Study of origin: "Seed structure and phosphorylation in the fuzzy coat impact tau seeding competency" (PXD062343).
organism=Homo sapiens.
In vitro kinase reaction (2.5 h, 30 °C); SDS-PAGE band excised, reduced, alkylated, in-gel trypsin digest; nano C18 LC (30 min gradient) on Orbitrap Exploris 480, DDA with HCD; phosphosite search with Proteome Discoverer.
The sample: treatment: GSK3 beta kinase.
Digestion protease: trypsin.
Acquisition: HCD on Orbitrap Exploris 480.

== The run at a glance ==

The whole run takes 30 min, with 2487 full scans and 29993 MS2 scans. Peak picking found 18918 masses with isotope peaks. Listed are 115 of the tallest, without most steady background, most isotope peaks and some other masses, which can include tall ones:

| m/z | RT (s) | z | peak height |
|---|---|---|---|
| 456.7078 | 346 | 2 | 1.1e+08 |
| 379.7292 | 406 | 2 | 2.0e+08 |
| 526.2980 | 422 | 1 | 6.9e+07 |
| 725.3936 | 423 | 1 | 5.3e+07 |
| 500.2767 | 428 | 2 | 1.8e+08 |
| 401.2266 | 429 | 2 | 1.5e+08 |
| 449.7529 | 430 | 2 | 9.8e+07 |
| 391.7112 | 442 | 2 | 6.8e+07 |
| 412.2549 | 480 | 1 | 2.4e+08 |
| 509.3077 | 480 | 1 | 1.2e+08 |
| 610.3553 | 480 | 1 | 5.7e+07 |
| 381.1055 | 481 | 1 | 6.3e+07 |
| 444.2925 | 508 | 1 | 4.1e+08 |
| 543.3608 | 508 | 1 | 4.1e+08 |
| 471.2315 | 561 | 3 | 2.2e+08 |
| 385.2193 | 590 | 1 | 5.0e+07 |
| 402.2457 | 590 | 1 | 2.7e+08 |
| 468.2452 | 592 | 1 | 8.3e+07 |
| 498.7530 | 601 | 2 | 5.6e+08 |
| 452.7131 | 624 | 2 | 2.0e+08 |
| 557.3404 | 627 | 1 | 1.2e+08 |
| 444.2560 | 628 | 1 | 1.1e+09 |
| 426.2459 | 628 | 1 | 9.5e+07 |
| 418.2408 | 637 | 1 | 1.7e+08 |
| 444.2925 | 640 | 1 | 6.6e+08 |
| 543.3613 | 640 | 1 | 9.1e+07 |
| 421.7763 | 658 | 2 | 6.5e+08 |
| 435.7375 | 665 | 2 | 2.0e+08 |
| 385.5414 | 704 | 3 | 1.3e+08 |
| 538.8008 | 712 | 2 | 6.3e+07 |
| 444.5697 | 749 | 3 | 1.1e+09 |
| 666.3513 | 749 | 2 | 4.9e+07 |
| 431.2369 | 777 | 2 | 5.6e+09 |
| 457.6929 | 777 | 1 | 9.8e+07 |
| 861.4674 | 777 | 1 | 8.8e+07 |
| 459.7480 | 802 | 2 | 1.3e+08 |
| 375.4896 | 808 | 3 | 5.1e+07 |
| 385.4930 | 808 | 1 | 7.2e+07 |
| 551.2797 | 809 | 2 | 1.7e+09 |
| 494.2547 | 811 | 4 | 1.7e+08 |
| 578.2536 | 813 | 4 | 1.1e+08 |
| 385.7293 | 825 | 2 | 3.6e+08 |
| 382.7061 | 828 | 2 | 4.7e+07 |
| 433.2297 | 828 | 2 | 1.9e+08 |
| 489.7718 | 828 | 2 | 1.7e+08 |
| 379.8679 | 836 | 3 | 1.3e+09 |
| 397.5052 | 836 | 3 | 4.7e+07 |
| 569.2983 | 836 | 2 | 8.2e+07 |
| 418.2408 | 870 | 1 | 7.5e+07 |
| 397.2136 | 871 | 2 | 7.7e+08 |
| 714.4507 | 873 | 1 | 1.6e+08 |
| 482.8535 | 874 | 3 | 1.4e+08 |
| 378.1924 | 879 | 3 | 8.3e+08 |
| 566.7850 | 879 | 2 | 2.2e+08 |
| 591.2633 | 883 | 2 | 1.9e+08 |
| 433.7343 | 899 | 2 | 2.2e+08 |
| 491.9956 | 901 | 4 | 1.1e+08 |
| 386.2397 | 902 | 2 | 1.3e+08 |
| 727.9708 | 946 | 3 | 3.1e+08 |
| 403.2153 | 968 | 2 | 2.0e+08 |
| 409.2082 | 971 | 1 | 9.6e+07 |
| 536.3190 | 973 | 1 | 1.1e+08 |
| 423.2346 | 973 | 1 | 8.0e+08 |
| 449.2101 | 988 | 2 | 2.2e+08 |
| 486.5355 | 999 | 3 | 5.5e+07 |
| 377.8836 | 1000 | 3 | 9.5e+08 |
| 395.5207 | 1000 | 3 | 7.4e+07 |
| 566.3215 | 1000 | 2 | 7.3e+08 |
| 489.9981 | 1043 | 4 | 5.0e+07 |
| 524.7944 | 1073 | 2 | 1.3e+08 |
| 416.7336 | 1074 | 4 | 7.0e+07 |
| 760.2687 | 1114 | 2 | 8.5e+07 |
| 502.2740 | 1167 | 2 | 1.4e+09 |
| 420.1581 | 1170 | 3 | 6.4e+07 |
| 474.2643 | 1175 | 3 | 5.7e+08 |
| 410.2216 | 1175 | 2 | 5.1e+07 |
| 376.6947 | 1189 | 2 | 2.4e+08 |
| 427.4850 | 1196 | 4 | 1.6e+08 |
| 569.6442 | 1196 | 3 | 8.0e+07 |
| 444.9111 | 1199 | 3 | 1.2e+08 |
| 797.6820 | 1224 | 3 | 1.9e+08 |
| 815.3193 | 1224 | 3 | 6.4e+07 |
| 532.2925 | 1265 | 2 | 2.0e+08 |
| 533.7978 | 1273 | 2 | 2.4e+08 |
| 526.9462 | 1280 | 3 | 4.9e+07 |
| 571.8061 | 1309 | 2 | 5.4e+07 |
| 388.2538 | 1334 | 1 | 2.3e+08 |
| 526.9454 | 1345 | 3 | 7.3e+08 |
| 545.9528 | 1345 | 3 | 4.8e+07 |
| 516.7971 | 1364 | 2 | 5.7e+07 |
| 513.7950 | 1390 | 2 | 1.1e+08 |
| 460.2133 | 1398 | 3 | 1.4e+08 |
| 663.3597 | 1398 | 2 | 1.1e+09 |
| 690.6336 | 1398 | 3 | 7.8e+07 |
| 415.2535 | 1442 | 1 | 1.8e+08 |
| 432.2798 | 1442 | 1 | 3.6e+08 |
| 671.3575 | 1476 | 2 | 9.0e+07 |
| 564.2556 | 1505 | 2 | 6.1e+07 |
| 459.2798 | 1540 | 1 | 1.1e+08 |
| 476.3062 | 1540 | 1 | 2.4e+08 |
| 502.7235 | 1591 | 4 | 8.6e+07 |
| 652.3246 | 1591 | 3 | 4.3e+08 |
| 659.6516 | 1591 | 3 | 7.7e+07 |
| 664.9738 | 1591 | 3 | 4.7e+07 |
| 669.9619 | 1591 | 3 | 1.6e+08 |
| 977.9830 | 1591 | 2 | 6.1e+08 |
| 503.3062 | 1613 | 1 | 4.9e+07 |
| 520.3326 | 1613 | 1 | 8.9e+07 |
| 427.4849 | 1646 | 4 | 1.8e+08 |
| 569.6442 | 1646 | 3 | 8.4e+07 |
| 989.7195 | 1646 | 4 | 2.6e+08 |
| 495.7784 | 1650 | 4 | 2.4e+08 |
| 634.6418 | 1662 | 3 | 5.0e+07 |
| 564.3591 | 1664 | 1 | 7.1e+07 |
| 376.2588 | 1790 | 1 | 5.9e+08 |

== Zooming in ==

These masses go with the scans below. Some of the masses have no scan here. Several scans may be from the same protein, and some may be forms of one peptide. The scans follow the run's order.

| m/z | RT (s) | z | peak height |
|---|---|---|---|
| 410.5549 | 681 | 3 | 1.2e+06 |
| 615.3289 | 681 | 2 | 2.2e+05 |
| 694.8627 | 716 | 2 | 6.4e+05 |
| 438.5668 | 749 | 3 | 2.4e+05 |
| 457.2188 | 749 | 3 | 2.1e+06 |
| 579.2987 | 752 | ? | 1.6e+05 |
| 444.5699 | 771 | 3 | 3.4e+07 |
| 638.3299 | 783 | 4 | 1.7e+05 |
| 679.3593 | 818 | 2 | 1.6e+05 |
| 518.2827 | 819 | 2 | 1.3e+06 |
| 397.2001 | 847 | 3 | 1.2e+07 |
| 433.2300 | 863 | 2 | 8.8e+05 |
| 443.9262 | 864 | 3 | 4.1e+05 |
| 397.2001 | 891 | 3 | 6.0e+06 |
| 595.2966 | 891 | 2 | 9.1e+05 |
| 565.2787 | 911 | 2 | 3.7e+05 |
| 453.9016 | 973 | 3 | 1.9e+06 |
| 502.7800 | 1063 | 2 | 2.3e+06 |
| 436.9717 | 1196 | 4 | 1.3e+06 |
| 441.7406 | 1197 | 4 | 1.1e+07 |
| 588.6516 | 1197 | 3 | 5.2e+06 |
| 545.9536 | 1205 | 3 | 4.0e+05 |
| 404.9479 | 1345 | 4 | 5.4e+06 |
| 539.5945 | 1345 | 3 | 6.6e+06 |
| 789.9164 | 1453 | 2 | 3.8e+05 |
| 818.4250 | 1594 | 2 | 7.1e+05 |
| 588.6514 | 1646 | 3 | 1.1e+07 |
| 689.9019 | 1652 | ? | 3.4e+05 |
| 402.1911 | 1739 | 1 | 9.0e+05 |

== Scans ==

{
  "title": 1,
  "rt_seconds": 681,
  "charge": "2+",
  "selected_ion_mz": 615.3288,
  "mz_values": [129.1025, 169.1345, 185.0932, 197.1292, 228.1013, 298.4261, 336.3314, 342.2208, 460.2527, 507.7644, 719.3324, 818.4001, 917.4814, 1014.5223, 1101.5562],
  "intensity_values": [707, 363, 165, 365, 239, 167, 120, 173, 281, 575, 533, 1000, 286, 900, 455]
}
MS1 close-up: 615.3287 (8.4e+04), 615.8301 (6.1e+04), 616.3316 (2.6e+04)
Interpreted peaks:
818.4001	y8
1014.5223	y10
507.7644	y10 2+
719.3324	y7
1101.5562	y11
197.1292	internal PV
169.1345	internal PV-CO
460.2527	y4
185.0932	internal SP
Proposed sequence: KSPVVSGDTSPR 0.99
From: Microtubule-associated protein tau (MAPT, P10636)

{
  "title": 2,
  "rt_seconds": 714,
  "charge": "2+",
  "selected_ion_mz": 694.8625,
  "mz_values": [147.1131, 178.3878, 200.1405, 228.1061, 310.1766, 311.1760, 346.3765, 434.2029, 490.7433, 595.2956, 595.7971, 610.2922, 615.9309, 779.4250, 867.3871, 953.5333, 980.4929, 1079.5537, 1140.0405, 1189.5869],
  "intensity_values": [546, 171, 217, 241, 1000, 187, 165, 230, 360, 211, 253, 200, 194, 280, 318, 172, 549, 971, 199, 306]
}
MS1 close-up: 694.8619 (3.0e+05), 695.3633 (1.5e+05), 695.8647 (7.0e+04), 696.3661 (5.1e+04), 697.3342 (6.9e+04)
Interpreted peaks:
310.1766	y2
1079.5537	b10
980.4929	b9
147.1131	y1
490.7433	b9 2+
867.3871	b8
1189.5869	y10
779.4250	y7
595.7971	y10 2+ isotope
434.2029	b8 2+
200.1405	b2
595.2956	y10 2+
610.2922	b5
Proposed sequence: AKTDH[+57.0215]GAEIVYK 0.40; else AKTD[+57.0215]HGAEIVYK 0.30
From: Microtubule-associated protein tau (MAPT, P10636), if the peptide is right

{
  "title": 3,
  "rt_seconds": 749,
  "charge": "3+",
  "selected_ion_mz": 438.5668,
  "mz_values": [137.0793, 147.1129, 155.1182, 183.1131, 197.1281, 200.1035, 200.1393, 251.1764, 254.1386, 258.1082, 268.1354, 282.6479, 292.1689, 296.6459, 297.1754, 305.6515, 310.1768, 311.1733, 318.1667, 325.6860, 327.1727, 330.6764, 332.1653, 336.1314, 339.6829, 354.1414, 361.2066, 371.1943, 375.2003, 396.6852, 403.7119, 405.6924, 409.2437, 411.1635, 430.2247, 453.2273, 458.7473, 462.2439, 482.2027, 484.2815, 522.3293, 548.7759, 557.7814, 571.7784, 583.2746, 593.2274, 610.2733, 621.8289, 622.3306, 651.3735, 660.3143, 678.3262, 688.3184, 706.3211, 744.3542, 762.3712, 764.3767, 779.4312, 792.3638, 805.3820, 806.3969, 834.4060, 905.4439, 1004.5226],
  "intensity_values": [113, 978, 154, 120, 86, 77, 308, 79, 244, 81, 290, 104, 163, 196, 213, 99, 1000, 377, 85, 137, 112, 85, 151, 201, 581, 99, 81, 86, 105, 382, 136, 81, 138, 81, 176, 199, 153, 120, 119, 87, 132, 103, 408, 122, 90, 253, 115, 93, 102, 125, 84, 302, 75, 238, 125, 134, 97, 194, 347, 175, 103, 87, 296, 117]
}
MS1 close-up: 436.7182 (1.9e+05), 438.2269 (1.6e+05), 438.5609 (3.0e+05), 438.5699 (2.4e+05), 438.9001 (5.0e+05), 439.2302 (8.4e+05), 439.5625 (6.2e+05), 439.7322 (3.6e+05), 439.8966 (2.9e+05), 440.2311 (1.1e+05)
Interpreted peaks:
310.1768	y2
147.1129	y1
557.7814	y10 2+
396.6852	b8 2+
792.3638	b8
200.1393	b2
905.4439	b9
268.1354	b5 2+
336.1314	internal T[-18.0106]DH
453.2273	b9 2+
296.6459	b6 2+
779.4312	y7
458.7473	y8 2+
332.1653	b7 2+
409.2437	y3
522.3293	y4
651.3735	y5
183.1131	b2-NH3
1004.5226	b10
548.7759	y10-H2O 2+
622.3306	y11 2+ isotope
621.8289	y11 2+
371.1943	internal GAEI
258.1082	internal GAE
Proposed sequence: AKT[-18.0106]DHGAEIVYK 0.60; else AKTD[-18.0106]HGAEIVYK 0.30
From: Microtubule-associated protein tau (MAPT, P10636)

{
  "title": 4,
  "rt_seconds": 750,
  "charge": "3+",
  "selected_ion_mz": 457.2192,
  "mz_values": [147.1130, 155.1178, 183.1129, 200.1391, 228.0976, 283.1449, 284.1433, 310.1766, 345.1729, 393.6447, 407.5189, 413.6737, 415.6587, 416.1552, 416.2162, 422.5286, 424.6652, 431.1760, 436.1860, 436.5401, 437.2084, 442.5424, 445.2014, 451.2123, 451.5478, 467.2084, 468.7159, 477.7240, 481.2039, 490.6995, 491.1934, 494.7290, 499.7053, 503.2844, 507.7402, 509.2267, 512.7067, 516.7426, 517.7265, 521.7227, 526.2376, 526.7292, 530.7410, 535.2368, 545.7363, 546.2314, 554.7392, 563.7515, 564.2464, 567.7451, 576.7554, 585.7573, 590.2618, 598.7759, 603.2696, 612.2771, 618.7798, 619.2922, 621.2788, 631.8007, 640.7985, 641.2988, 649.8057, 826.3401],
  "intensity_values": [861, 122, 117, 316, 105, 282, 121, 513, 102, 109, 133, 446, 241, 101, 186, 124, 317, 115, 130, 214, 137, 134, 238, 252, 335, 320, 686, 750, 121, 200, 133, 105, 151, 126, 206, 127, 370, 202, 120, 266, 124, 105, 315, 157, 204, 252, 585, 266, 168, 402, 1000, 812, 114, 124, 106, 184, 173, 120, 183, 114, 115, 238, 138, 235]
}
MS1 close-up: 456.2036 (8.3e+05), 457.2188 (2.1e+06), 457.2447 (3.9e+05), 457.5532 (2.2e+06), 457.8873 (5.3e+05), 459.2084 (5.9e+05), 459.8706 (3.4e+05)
Interpreted peaks:
576.7554	y10-H2O 2+
147.1130	y1
585.7573	y10 2+
477.7240	y8 2+
468.7159	y8-H2O 2+
310.1766	y2
451.5478	precursor-NH3 3+
424.6652	b8 2+
200.1391	b2
530.7410	b10 2+
451.2123	precursor-H2O 3+
415.6587	b8-H2O 2+
641.2988	y11-NH3 2+
416.2162	b4
612.2771	b11 2+
535.2368	y9 2+
649.8057	y11 2+
526.2376	y9-H2O 2+
481.2039	b9 2+
183.1129	b2-NH3
640.7985	y11-H2O 2+
603.2696	b11-H2O 2+
526.7292	y9-NH3 2+
416.1552	b8-NH3 2+
Proposed sequence: AKTDHGAEIVYK with a calcium ion in place of two protons (+37.947 Da); the site is not settled 0.90
From: Microtubule-associated protein tau (MAPT, P10636)

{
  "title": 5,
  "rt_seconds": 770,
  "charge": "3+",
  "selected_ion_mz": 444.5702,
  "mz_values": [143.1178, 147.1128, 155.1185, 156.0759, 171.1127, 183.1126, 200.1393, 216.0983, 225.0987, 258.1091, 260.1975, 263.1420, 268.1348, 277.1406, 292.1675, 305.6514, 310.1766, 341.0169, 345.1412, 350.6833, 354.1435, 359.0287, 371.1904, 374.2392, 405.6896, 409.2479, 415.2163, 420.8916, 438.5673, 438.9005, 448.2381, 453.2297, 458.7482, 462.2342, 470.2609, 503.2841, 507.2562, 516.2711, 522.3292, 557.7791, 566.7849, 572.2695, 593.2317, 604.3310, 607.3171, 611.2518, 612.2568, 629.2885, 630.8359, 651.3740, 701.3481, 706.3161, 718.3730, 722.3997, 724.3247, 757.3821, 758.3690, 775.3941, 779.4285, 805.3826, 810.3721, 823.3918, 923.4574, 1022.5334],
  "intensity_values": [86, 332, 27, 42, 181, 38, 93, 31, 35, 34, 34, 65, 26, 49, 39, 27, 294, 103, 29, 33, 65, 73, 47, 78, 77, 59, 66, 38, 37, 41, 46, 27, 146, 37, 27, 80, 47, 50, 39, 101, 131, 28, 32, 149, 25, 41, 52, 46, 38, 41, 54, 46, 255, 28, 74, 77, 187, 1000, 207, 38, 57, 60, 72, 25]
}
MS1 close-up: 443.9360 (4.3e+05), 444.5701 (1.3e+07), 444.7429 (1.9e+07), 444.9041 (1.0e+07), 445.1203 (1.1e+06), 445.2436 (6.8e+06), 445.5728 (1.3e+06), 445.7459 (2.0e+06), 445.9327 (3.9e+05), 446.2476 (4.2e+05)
Against scan 4, the neutral mass is about 37.95 Da lighter. Recurring here: scan 4's b2, y1 and y2. Shifted by that mass, divided by the ion's charge: scan 4's b8 2+ to 405.6896, b9 2+ to 462.2342, y8 2+ to 458.7482, y10 2+ to 566.7849, y11 2+ to 630.8359.
Interpreted peaks:
147.1128	y1
310.1766	y2
779.4285	y7
458.7482	y8 2+
566.7849	y10 2+
557.7791	y10-H2O 2+
200.1393	b2
405.6896	b8 2+
923.4574	b9
354.1435	internal TDH
409.2479	y3
810.3721	b8
277.1406	b5 2+
507.2562	y9-H2O 2+
371.1904	internal GAEI
438.9005	precursor-NH3 3+
651.3740	y5
522.3292	y4
292.1675	y2-H2O
183.1126	b2-NH3
420.8916	y11 3+
630.8359	y11 2+
438.5673	precursor-H2O 3+
462.2342	b9 2+
258.1091	internal GAE
722.3997	y6
305.6514	b6 2+
453.2297	b9-H2O 2+
268.1348	b5-H2O 2+
1022.5334	b10
Proposed sequence: AKTDHGAEIVYK 0.99
From: Microtubule-associated protein tau (MAPT, P10636)

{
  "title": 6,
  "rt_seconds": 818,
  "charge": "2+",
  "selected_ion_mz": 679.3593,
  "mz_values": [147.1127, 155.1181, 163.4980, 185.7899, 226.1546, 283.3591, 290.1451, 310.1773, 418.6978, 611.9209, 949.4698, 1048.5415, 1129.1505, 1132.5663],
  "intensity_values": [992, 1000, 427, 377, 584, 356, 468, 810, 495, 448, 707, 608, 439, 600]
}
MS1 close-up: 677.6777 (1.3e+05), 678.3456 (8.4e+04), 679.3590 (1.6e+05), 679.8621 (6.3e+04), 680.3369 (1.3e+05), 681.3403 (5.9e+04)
Interpreted peaks:
147.1127	y1
310.1773	y2
949.4698	b9
1048.5415	b10
1132.5663	y10
226.1546	b2
418.6978	b8 2+
Proposed sequence: [+26.0157]-AKTDHGAEIVYK 0.35
From: Microtubule-associated protein tau (MAPT, P10636), if the peptide is right

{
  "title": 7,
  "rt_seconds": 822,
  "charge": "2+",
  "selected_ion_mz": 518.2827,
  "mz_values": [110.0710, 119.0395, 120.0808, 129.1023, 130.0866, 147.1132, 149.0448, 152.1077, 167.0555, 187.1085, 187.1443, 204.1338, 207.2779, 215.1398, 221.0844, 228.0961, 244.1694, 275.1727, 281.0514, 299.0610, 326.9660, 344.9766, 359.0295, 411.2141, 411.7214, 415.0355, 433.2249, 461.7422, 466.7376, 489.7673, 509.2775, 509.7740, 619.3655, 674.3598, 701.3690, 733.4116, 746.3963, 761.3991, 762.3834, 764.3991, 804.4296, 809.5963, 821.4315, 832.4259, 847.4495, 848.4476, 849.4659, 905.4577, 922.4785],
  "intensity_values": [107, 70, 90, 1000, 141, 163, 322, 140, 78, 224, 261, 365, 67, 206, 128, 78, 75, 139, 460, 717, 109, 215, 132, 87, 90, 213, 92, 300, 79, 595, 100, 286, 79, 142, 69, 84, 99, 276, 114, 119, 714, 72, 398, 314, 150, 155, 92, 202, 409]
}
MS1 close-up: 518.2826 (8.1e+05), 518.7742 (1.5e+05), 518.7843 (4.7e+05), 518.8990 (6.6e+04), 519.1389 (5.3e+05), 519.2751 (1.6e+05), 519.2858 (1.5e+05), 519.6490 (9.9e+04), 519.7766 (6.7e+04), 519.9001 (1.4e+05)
Interpreted peaks: -
Proposed sequence: no confident match

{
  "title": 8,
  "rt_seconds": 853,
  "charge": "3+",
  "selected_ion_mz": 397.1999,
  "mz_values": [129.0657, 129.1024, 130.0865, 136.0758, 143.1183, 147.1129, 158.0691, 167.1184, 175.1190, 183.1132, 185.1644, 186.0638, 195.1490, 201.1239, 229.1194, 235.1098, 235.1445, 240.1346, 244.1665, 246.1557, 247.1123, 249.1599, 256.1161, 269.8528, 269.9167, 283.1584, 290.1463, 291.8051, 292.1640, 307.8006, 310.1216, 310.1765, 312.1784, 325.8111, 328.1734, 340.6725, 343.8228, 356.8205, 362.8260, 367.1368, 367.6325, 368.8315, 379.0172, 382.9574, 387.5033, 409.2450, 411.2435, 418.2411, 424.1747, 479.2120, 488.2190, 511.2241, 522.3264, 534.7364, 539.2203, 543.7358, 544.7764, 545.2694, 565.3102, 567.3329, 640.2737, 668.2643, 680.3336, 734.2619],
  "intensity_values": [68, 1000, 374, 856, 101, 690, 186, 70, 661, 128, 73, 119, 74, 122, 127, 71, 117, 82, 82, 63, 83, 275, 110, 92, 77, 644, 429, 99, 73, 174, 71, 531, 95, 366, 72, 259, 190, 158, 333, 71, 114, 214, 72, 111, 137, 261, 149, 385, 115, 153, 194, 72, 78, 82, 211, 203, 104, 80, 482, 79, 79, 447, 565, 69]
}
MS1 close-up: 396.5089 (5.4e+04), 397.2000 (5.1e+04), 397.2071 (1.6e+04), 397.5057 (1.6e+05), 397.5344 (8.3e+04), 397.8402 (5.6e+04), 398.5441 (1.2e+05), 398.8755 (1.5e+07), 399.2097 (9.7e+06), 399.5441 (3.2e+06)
Interpreted peaks:
129.1024	y1-H2O
136.0758	imm(Y)
147.1129	y1
310.1765	y2
668.2643	b6
130.0865	y1-NH3
409.2450	y3
539.2203	b5
544.7764	y9 2+
640.2737	a6
522.3264	y4
292.1640	y2-H2O
511.2241	a5
367.1368	internal D[+57.0215]HG
Proposed sequence: TD[+57.0215]HGAEIVYK 0.35; else TDH[+57.0215]GAEIVYK 0.30
From: Microtubule-associated protein tau (MAPT, P10636), if the peptide is right

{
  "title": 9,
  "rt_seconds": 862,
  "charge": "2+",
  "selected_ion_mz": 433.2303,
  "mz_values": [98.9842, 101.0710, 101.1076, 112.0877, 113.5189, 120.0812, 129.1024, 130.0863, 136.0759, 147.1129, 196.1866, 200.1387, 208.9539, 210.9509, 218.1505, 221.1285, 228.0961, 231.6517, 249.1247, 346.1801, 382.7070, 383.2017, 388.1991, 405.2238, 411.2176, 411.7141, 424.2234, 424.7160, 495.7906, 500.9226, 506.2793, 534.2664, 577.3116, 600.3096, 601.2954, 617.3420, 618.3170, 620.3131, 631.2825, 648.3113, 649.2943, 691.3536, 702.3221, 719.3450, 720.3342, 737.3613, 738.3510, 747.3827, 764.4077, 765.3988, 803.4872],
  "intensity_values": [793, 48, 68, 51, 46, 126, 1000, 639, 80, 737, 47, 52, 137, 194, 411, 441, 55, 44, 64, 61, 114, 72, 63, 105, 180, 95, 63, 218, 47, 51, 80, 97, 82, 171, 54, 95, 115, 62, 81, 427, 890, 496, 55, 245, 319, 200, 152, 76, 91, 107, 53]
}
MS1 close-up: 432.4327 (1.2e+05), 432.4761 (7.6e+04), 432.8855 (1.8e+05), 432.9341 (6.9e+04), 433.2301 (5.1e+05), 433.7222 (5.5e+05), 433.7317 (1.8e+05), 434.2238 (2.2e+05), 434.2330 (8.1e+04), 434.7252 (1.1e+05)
Interpreted peaks:
129.1024	y1-H2O
147.1129	y1
130.0863	y1-NH3
691.3536	a6
221.1285	a2
648.3113	b5
218.1505	y2
719.3450	b6
424.7160	precursor-NH3 2+
600.3096	y5-NH3
120.0812	imm(F)
382.7070	y6 2+
405.2238	b3
534.2664	b4
617.3420	y5
764.4077	y6
631.2825	b5-NH3
747.3827	y6-NH3
101.1076	imm(K)
249.1247	b2
424.2234	precursor-H2O 2+
388.1991	b3-NH3
620.3131	a5
702.3221	b6-NH3
200.1387	y2-H2O
112.0877	imm(R-NH3)
Proposed sequence: TFRENAK 0.99
From: Microtubule-associated protein tau (MAPT, P10636)

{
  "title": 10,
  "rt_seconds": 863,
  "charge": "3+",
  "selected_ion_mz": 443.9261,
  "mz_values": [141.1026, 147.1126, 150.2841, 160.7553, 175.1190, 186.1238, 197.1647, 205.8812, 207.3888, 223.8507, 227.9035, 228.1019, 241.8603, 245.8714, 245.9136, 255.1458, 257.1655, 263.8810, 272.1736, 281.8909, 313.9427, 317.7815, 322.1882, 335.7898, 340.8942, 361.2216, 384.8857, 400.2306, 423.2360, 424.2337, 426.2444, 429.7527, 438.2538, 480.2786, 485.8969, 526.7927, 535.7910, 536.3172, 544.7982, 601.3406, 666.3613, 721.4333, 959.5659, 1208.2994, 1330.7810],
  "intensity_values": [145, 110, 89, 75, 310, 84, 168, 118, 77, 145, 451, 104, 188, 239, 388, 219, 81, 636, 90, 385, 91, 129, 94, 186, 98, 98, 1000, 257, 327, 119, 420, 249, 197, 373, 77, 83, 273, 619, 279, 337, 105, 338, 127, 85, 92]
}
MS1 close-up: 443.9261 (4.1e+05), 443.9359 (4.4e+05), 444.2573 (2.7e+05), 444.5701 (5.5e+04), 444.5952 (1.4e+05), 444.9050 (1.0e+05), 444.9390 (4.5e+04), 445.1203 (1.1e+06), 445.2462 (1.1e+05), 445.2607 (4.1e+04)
Interpreted peaks:
536.3172	y4
480.2786	y7 2+
721.4333	y5
601.3406	y9 2+
423.2360	y3
175.1190	y1
544.7982	y8 2+
535.7910	y8-H2O 2+
429.7527	y6 2+
438.2538	precursor-NH3 3+
424.2337	internal THK[+57.0215]
361.2216	y5 2+
322.1882	y2
Proposed sequence: KIETHK[+57.0215]LTFR 0.70
From: Microtubule-associated protein tau (MAPT, P10636), if the peptide is right

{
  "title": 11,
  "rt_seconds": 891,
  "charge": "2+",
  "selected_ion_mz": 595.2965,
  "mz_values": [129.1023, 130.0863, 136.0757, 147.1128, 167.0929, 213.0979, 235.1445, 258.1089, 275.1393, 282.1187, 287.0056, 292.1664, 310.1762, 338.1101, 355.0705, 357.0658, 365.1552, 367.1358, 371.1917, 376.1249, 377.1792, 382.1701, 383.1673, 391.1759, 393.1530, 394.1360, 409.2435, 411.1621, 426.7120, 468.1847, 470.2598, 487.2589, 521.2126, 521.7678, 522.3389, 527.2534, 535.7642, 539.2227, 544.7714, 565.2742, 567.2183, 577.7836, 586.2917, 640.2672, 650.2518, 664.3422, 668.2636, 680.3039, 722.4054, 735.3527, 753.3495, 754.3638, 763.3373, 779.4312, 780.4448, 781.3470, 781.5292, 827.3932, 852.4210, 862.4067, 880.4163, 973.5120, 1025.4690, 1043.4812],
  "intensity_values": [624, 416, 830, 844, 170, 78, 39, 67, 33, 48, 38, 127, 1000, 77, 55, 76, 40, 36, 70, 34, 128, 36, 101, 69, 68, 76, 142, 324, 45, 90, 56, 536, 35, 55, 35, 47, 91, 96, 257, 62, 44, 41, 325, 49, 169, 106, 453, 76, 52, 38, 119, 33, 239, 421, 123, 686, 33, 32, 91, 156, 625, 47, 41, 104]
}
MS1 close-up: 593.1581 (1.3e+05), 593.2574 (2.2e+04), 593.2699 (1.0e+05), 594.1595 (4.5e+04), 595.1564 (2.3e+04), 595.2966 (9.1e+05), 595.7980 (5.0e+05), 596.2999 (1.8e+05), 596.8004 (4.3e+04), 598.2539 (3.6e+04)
Relative to scan 5, this peptide measures about 142.11 Da lighter. Recurring here: scan 5's y1, y2, y3, y6 and y7. Moved by the same mass, divided by the ion's charge: scan 5's b8 to 668.2636 (b6 here), b9 to 781.3470 (b7 here), b9 2+ to 391.1759 (b7 2+ here), b10 to 880.4163 (b8 here).
Interpreted peaks:
310.1762	y2
147.1128	y1
136.0757	imm(Y)
781.3470	b7
880.4163	b8
129.1023	y1-H2O
487.2589	y8 2+
668.2636	b6
779.4312	y7
130.0863	y1-NH3
586.2917	precursor-H2O 2+
411.1621	b3
544.7714	y9 2+
763.3373	b7-H2O
650.2518	b6-H2O
862.4067	b8-H2O
409.2435	y3
292.1664	y2-H2O
753.3495	a7
1043.4812	b9
383.1673	a3
539.2227	b5
852.4210	a8
535.7642	y9-H2O 2+
468.1847	b4
371.1917	internal GAEI
391.1759	b7 2+
393.1530	b3-H2O
258.1089	internal GAE
722.4054	y6
640.2672	a6
973.5120	y8
1025.4690	b9-H2O
382.1701	b7-H2O 2+
367.1358	internal DH[+57.0215]G
521.2126	b5-H2O
Proposed sequence: TDH[+57.0215]GAEIVYK 0.90
From: Microtubule-associated protein tau (MAPT, P10636)

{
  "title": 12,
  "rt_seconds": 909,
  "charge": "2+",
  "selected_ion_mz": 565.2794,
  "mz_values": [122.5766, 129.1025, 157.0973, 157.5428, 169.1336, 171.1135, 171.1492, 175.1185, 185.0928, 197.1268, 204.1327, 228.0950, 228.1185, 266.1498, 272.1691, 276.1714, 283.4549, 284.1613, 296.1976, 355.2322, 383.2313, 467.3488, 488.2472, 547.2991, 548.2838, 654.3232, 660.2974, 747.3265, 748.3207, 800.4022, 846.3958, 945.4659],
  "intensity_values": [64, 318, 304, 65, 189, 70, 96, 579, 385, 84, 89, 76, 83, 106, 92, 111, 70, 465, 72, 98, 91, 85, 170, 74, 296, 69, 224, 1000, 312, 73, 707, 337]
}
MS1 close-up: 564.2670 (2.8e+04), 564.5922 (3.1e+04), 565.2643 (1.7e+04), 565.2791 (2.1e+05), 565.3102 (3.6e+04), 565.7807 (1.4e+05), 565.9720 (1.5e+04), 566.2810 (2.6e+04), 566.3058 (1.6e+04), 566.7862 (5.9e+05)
Interpreted peaks:
747.3265	y7
846.3958	y8
175.1185	y1
284.1613	b3
185.0928	b2
945.4659	y9
157.0973	a2
660.2974	y6
169.1336	internal PV-CO
488.2472	y4
266.1498	b3-H2O
355.2322	a4
272.1691	y2
383.2313	b4
197.1268	internal PV
296.1976	internal PVV
Proposed sequence: SPVVSGDTS[+27.9949]PR 0.60; else SPVVSGDT[+27.9949]SPR 0.25
From: Microtubule-associated protein tau (MAPT, P10636)

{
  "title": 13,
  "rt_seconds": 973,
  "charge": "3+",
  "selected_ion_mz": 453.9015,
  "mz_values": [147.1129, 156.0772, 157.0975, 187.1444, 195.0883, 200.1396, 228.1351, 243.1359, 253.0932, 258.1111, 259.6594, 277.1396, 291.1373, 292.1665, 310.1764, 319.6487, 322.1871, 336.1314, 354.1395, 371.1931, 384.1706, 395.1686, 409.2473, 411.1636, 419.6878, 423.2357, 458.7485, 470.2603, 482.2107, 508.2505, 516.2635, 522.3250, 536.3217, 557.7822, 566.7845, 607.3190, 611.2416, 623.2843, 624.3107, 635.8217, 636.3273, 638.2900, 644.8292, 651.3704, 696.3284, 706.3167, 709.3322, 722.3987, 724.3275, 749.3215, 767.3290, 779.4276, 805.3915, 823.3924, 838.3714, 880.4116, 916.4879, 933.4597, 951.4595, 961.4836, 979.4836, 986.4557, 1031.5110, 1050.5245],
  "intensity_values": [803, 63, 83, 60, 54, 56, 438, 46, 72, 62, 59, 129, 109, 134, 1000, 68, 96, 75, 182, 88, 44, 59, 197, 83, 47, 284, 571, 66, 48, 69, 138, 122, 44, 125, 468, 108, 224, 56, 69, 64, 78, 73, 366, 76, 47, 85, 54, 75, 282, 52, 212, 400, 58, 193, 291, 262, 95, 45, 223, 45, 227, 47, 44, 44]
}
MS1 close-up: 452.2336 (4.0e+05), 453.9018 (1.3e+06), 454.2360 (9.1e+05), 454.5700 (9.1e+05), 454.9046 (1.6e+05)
Against scan 5, the neutral mass is about 27.99 Da heavier. Shared peaks include scan 5's y2, y3, y4, y5, y6, y7, y8 2+ and y10 2+. Moved by the same mass, divided by the ion's charge: that scan's b2 to 228.1351, b5 2+ to 291.1373, b6 2+ to 319.6487, b8 to 838.3714, b8 2+ to 419.6878.
Interpreted peaks:
310.1764	y2
147.1129	y1
458.7485	y8 2+
566.7845	y10 2+
228.1351	b2
779.4276	y7
644.8292	y11 2+
838.3714	b8
951.4595	b9
409.2473	y3
354.1395	internal TDH
516.2635	y9 2+
292.1665	y2-H2O
557.7822	y10-H2O 2+
522.3250	y4
291.1373	b5 2+
916.4879	y8
371.1931	internal GAEI
411.1636	internal TDHG
636.3273	y11-NH3 2+
651.3704	y5
336.1314	internal TDH-H2O
722.3987	y6
638.2900	b6
253.0932	internal DH
319.6487	b6 2+
635.8217	y11-H2O 2+
258.1111	internal GAE
395.1686	internal HGAE
200.1396	a2
709.3322	b7
195.0883	internal HG
419.6878	b8 2+
243.1359	internal EI
1050.5245	b10
1031.5110	y9
Proposed sequence: AK[+27.9949]TDHGAEIVYK 0.85
From: Microtubule-associated protein tau (MAPT, P10636)

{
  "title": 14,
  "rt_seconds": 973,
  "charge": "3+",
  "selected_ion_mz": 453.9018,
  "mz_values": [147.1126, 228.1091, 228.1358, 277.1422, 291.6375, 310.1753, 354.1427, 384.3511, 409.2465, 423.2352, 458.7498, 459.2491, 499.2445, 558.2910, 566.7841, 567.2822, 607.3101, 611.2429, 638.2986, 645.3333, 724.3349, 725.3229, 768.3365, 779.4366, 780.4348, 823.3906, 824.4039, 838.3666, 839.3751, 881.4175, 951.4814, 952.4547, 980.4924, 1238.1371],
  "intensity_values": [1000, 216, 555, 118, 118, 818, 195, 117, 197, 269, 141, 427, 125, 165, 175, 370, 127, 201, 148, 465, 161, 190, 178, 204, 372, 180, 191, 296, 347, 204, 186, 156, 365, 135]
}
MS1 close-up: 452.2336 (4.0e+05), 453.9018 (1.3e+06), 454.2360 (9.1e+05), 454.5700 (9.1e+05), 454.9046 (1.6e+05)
Same precursor as scan 13 and at about the same time. Shared peaks include scan 13's b6, b8, y1, y2, y3, y7, y8 2+ and y10 2+.
Interpreted peaks:
147.1126	y1
310.1753	y2
228.1358	b2
838.3666	b8
779.4366	y7
409.2465	y3
354.1427	internal TDH
566.7841	y10 2+
638.2986	b6
458.7498	y8 2+
Proposed sequence: AK[+27.9949]TDHGAEIVYK 0.65; else [+27.9949]-AKTDHGAEIVYK 0.20
From: Microtubule-associated protein tau (MAPT, P10636)

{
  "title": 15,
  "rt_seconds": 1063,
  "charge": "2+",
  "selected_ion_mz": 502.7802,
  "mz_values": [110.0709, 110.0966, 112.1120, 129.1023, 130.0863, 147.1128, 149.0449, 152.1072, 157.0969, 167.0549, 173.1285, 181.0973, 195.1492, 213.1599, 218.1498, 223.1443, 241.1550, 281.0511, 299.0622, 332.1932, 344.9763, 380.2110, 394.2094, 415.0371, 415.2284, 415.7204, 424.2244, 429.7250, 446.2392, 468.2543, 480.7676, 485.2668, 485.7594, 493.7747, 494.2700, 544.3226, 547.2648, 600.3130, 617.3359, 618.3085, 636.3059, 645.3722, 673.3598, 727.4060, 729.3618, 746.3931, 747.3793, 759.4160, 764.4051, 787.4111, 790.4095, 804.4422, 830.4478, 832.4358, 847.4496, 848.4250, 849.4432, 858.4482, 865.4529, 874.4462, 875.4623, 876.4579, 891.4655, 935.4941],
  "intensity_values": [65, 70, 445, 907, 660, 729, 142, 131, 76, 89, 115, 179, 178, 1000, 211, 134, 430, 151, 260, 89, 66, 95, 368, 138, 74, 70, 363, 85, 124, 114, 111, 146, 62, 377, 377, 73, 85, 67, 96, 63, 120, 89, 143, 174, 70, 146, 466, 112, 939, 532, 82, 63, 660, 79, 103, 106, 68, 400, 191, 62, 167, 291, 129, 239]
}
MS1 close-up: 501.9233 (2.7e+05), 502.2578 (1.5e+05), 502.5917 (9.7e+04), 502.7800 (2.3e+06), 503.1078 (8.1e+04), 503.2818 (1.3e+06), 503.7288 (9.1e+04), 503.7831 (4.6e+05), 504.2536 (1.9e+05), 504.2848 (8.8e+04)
Relative to scan 9, the neutral mass is about 139.10 Da heavier. Shared peaks include that scan's y1, y2, y5 and y6. Shifted by that mass: scan 9's b3 to 544.3226 (b4 here), b5 to 787.4111 (b6 here), b6 to 858.4482 (b7 here).
Interpreted peaks:
213.1599	a2
764.4051	y6
129.1023	y1-H2O
147.1128	y1
830.4478	a7
130.0863	y1-NH3
787.4111	b6
747.3793	y6-NH3
112.1120	a1
241.1550	b2
858.4482	b7
493.7747	precursor-H2O 2+
494.2700	precursor-NH3 2+
394.2094	b6 2+
424.2244	y7-H2O 2+
218.1498	y2
865.4529	y7
746.3931	y6-H2O
223.1443	b2-H2O
759.4160	a6
848.4250	y7-NH3
847.4496	y7-H2O
617.3359	y5
332.1932	y3
429.7250	b7 2+
547.2648	internal FREN
544.3226	b4
600.3130	y5-NH3
Proposed sequence: [+26.0157]-LTFRENAK 0.55
From: Microtubule-associated protein tau (MAPT, P10636), if the peptide is right

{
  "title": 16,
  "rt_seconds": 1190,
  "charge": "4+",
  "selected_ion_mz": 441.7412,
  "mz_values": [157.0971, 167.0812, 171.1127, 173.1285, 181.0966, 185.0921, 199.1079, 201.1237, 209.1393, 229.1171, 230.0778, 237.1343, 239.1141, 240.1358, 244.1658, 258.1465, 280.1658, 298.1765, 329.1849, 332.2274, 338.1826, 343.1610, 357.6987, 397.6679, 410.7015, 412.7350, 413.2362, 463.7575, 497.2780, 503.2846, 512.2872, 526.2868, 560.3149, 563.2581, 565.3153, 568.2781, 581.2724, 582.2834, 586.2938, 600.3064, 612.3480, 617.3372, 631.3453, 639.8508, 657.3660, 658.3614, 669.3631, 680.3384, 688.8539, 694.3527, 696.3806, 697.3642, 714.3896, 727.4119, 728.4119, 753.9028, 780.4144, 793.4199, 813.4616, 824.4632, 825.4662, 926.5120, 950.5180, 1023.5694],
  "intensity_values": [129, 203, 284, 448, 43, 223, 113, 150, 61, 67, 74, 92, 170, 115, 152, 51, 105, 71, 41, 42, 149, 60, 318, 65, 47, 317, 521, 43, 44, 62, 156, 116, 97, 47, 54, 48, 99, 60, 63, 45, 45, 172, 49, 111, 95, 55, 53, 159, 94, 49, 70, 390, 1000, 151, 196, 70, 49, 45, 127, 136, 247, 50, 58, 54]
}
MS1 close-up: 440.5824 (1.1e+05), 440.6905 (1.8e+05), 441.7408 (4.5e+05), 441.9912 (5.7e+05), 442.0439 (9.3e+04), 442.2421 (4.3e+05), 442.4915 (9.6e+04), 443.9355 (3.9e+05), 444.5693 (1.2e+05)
Interpreted peaks:
714.3896	y7
697.3642	y13 2+
357.6987	y7 2+
171.1127	b2
617.3372	y6
338.1826	internal THV
813.4616	y8
526.2868	y10 2+
240.1358	b3-H2O
639.8508	y12 2+
560.3149	y5
688.8539	y13-NH3 2+
753.9028	y14 2+
343.1610	internal LDN
582.2834	b6-H2O
950.5180	y9
258.1465	b3
332.2274	y2
329.1849	internal NIT
Proposed sequence: IGSLDNITHVPGGGNK[+57.0215]K 0.70; else IGSLDNITHVPGGGNKK[+57.0215] 0.05
From: Microtubule-associated protein tau (MAPT, P10636), if the peptide is right

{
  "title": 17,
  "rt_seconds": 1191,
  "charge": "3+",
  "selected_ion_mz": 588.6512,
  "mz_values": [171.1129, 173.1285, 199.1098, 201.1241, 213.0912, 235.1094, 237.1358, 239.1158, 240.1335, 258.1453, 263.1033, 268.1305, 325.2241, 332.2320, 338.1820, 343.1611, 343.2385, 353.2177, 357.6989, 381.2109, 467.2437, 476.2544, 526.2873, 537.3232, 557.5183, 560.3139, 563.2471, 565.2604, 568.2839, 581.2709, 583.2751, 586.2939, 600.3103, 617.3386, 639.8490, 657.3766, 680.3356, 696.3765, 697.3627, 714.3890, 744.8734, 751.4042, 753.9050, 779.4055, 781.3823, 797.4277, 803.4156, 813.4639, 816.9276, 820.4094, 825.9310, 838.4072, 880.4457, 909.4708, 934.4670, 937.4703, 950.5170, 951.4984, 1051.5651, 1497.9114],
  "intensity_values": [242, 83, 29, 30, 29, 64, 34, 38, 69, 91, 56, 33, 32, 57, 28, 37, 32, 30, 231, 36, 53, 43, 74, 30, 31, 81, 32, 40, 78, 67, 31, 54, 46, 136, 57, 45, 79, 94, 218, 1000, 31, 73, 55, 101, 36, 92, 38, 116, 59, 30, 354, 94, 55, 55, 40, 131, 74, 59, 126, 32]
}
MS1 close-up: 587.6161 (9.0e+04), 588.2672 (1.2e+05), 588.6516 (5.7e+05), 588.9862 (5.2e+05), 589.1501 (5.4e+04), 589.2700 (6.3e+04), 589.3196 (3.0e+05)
Interpreted peaks:
714.3890	y7
825.9310	y16 2+
171.1129	b2
357.6989	y7 2+
697.3627	y13 2+
617.3386	y6
1051.5651	y10
813.4639	y8
797.4277	y15 2+
258.1453	b3
173.1285	internal SL-CO
560.3139	y5
568.2839	internal PGGGNK[+57.0215]
526.2873	y10 2+
950.5170	y9
240.1335	b3-H2O
951.4984	b9
816.9276	y16-H2O 2+
332.2320	y2
639.8490	y12 2+
753.9050	y14 2+
467.2437	b9-H2O 2+
476.2544	b9 2+
934.4670	b9-NH3
239.1158	internal TH
343.1611	internal LDN
237.1358	internal HV
583.2751	b6-NH3
201.1241	internal SL
353.2177	b4-H2O
338.1820	internal THV
Proposed sequence: IGSLDNITHVPGGGNK[+57.0215]K 0.65; else IGSLDNITHVPGGGNKK[+57.0215] 0.05
From: Microtubule-associated protein tau (MAPT, P10636), if the peptide is right

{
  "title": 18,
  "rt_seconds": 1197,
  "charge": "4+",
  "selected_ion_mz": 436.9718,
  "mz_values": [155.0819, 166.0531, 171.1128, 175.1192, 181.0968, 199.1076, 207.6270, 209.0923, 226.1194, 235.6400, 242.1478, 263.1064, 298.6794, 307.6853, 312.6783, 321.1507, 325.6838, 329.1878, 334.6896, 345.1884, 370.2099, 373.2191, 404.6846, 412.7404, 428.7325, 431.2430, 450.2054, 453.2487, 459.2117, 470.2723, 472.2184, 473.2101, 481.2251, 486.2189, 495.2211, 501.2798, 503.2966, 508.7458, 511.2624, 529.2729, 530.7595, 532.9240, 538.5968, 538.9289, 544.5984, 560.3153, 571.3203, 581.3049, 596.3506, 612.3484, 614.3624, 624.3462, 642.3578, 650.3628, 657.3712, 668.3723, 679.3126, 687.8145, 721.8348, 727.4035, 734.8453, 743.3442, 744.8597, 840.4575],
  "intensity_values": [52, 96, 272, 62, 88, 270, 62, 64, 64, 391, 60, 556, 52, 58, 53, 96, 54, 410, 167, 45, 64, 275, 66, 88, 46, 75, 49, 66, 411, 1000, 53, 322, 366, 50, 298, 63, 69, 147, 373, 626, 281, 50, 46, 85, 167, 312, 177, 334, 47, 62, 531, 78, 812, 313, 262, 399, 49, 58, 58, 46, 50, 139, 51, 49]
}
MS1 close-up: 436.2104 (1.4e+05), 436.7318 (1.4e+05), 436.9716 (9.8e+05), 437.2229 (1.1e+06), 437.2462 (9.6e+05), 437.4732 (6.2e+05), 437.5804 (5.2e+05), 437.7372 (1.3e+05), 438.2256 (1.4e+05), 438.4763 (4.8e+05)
Interpreted peaks:
329.1878	y7 2+
560.3153	y6
495.2211	b9 2+
171.1128	b2
657.3712	y7
544.5984	y16 3+
503.2966	y5
370.2099	y8-NH3 2+
486.2189	b9-H2O 2+
679.3126	y13-NH3 2+
Proposed sequence: IGSLDNITHVPGGGNKK, carrying a calcium ion in place of two protons (+37.947 Da) at an undetermined site 0.40
From: Microtubule-associated protein tau (MAPT, P10636), if the peptide is right

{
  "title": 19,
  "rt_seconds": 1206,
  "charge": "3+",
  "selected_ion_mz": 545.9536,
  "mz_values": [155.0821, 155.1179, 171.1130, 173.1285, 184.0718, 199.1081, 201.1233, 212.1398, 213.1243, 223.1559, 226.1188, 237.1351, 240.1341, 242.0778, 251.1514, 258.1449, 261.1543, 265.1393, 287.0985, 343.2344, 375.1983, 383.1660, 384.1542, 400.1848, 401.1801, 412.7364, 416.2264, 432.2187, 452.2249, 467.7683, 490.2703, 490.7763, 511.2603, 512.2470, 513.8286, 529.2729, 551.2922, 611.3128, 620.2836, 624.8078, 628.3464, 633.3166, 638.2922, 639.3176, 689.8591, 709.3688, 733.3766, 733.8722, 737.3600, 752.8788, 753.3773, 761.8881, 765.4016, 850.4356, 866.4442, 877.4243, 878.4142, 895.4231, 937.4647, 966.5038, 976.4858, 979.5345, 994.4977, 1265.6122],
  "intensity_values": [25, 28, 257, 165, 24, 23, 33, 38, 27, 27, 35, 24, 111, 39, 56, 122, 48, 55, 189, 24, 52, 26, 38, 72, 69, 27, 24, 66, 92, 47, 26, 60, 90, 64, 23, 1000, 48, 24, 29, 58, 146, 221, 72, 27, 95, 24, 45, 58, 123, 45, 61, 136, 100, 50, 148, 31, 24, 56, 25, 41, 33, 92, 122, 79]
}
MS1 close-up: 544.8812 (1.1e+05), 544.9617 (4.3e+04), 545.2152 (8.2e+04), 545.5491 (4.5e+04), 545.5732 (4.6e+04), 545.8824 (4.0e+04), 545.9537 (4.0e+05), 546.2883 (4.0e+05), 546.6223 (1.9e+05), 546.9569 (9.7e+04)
Interpreted peaks:
529.2729	y6
171.1130	b2
633.3166	y12 2+
287.0985	internal D[+57.0215]N
173.1285	internal SL-CO
866.4442	y9
628.3464	y7
761.8881	y15 2+
258.1449	b3
240.1341	b3-H2O
765.4016	y8
689.8591	y13 2+
979.5345	y10
1265.6122	y12
400.1848	internal LD[+57.0215]N
432.2187	y5
512.2470	y6-NH3
753.3773	b7-NH3
733.8722	y14 2+ isotope
624.8078	y12-NH3 2+
265.1393	y6 2+
375.1983	y4
261.1543	y2
733.3766	y14 2+
752.8788	y15-H2O 2+
201.1233	internal SL
639.3176	b6-H2O
383.1660	internal PGGGN
490.2703	y10 2+
155.0821	internal PG
611.3128	y7-NH3
237.1351	internal HV
Proposed sequence: IGSLD[+57.0215]NITHVPGGGNK 0.75
From: Microtubule-associated protein tau (MAPT, P10636), if the peptide is right

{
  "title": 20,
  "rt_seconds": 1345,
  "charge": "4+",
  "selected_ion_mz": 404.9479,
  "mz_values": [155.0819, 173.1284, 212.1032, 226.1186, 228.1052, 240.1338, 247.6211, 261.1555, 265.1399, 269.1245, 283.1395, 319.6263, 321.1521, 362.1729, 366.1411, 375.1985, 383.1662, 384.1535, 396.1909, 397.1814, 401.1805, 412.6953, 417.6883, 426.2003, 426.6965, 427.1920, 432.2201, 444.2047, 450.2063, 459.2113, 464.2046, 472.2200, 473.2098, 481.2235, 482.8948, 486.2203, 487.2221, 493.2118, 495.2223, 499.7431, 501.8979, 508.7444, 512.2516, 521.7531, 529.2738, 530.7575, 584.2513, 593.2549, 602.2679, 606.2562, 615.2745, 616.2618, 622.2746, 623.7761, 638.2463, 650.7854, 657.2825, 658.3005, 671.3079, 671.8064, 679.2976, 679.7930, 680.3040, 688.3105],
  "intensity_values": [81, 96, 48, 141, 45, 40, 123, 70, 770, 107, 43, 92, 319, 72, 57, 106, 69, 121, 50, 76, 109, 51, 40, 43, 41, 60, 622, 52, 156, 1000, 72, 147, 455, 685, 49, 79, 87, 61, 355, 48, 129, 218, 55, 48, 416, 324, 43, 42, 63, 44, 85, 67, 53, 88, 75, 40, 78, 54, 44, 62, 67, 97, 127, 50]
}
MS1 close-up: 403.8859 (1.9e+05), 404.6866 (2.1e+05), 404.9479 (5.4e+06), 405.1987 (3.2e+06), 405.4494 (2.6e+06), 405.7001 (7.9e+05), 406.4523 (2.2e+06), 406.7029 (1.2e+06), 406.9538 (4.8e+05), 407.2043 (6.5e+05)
Interpreted peaks:
265.1399	y6 2+
432.2201	y5
529.2738	y6
495.2223	b9 2+
501.8979	y15 3+
269.1245	internal PGGG
375.1985	y4
623.7761	y12 2+
486.2203	b9-H2O 2+
638.2463	b6
261.1555	y2
383.1662	internal PGGGN
671.8064	y13-NH3 2+
512.2516	y6-NH3
482.8948	y14 3+
212.1032	internal PGG
671.3079	y13-H2O 2+
240.1338	b3-H2O
Proposed sequence: IGSLDNITHVPGGGNK and a calcium ion in place of two protons (+37.947 Da), position not fixed by the fragments 0.90
From: Microtubule-associated protein tau (MAPT, P10636)

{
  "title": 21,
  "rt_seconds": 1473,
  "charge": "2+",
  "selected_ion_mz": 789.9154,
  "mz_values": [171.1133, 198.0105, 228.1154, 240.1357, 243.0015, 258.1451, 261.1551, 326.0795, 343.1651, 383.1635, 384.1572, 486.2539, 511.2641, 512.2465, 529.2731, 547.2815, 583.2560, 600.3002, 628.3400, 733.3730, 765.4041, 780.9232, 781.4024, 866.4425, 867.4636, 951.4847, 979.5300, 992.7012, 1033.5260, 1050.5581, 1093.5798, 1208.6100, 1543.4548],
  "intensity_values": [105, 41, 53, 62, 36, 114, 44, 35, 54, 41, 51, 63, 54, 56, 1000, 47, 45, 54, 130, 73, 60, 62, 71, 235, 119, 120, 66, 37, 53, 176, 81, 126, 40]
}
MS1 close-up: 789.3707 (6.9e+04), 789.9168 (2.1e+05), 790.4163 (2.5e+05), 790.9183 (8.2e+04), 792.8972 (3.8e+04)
Compared with scan 20, this peptide measures about 37.95 Da lighter. The peaks in common include that scan's y2 and y6. Moved by the same mass: that scan's b6 to 600.3002.
Interpreted peaks:
529.2731	y6
866.4425	y9
1050.5581	b10
628.3400	y7
1208.6100	y12
951.4847	b9
258.1451	b3
171.1133	b2
1093.5798	y11
733.3730	y15 2+
781.4024	precursor-NH3 2+
979.5300	y10
486.2539	b5
780.9232	precursor-H2O 2+
240.1357	b3-H2O
765.4041	y8
512.2465	y6-NH3
600.3002	b6
1033.5260	b10-NH3
547.2815	y11 2+
261.1551	y2
Proposed sequence: IGSLDNITHVPGGGNK 0.99
From: Microtubule-associated protein tau (MAPT, P10636)

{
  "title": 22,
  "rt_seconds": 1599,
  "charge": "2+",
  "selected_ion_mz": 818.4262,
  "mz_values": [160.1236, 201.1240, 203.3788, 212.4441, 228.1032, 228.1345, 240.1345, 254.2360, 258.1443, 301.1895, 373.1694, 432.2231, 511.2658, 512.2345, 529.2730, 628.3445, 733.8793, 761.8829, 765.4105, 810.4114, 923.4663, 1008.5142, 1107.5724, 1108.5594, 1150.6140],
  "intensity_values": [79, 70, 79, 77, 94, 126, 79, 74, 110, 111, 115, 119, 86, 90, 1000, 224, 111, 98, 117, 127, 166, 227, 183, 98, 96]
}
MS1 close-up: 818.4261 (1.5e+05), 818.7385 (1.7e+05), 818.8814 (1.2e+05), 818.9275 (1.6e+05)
Interpreted peaks:
529.2730	y6
1008.5142	b9
628.3445	y7
1107.5724	b10
923.4663	y9
228.1345	internal NI
432.2231	y5
373.1694	internal GSLD
258.1443	b3
761.8829	y15 2+
1150.6140	y11
240.1345	b3-H2O
201.1240	internal SL
Proposed sequence: IGSLDNITH[+57.0215]VPGGGNK 0.35
From: Microtubule-associated protein tau (MAPT, P10636), if the peptide is right

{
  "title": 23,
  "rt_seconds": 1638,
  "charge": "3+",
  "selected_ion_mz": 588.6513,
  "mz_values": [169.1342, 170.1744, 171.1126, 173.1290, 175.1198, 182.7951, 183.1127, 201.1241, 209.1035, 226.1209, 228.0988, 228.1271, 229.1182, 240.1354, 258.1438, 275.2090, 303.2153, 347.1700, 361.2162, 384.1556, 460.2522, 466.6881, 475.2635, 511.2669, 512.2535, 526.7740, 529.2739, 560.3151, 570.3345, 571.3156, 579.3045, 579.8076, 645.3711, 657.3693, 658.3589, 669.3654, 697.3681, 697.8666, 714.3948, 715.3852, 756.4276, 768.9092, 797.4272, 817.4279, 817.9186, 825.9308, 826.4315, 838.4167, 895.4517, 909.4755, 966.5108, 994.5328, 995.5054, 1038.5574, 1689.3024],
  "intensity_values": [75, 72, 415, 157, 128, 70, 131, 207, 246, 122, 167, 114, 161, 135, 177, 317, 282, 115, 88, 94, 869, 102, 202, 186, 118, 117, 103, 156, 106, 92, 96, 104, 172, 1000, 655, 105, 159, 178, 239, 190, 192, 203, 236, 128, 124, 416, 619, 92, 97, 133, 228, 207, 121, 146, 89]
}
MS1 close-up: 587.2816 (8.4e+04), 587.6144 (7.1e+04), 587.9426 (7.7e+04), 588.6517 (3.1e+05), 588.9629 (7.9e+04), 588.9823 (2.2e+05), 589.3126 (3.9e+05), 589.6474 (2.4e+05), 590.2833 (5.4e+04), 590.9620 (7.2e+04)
Compared with scan 21, the neutral mass is about 185.12 Da heavier. Recurring here: scan 21's b2 and b3. Moved by the same mass, divided by the ion's charge: that scan's y15 2+ to 825.9308 (y16 2+ here).
Interpreted peaks:
657.3693	y7
826.4315	y16 2+ isotope
825.9308	y16 2+
171.1126	b2
275.2090	y2
797.4272	y15 2+
994.5328	y10
756.4276	y8
697.8666	y13 2+ isotope
258.1438	b3
697.3681	y13 2+
560.3151	y6
240.1354	b3-H2O
817.4279	y16-NH3 2+
Proposed sequence: IGSLD[+57.0215]NITHVPGGGNKK 0.65; else IGSLDNITH[+57.0215]VPGGGNKK 0.05
From: Microtubule-associated protein tau (MAPT, P10636), if the peptide is right

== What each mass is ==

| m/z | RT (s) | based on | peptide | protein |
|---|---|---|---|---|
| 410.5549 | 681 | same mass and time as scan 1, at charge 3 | KSPVVSGDTSPR | MAPT |
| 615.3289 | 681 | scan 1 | KSPVVSGDTSPR | MAPT |
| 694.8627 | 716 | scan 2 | AKTDH[+57.0215]GAEIVYK (only a guess) | MAPT, if the peptide is right |
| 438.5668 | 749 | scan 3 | AKT[-18.0106]DHGAEIVYK (site uncertain) | MAPT |
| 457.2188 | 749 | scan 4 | AKTDHGAEIVYK plus a calcium ion in place of two protons (+37.947 Da), site not determined | MAPT |
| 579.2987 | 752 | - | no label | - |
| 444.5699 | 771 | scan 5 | AKTDHGAEIVYK | MAPT |
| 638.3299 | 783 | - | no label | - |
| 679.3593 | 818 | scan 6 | [+26.0157]-AKTDHGAEIVYK (only a guess) | MAPT, if the peptide is right |
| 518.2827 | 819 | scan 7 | no label | - |
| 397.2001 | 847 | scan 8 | TD[+57.0215]HGAEIVYK (only a guess) | MAPT, if the peptide is right |
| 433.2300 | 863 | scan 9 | TFRENAK | MAPT |
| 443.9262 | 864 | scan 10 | KIETHK[+57.0215]LTFR (uncertain) | MAPT, if the peptide is right |
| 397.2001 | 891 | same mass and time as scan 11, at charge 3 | TDH[+57.0215]GAEIVYK | MAPT |
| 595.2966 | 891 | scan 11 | TDH[+57.0215]GAEIVYK | MAPT |
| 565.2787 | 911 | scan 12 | SPVVSGDTS[+27.9949]PR (site uncertain) | MAPT |
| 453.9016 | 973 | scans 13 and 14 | AK[+27.9949]TDHGAEIVYK | MAPT |
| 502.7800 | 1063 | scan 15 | [+26.0157]-LTFRENAK (uncertain) | MAPT, if the peptide is right |
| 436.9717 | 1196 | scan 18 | IGSLDNITHVPGGGNKK plus a calcium ion in place of two protons (+37.947 Da), site not determined (only a guess) | MAPT, if the peptide is right |
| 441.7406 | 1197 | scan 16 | IGSLDNITHVPGGGNK[+57.0215]K (uncertain) | MAPT, if the peptide is right |
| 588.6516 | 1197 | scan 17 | IGSLDNITHVPGGGNK[+57.0215]K (uncertain) | MAPT, if the peptide is right |
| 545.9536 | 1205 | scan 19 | IGSLD[+57.0215]NITHVPGGGNK (uncertain) | MAPT, if the peptide is right |
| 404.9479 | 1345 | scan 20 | IGSLDNITHVPGGGNK + a calcium ion in place of two protons (+37.947 Da) (site open) | MAPT |
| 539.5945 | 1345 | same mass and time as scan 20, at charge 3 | IGSLDNITHVPGGGNK plus a calcium ion in place of two protons (+37.947 Da), site not determined | MAPT |
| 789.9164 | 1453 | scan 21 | IGSLDNITHVPGGGNK | MAPT |
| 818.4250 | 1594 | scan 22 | IGSLDNITH[+57.0215]VPGGGNK (only a guess) | MAPT, if the peptide is right |
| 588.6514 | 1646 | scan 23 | IGSLD[+57.0215]NITHVPGGGNKK (uncertain) | MAPT, if the peptide is right |
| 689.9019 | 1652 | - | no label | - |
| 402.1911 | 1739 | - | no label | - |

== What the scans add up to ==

- Scans 1, 3, 4, 5, 9, 11, 12, 13, 14, 20 and 21: 6 peptides of Microtubule-associated protein tau (MAPT, P10636). These scans cover residues 671-686 and 694-723 of its 758 residues. Scans 2, 6, 8, 10, 15, 16, 17, 18, 19, 22 and 23 may belong here too.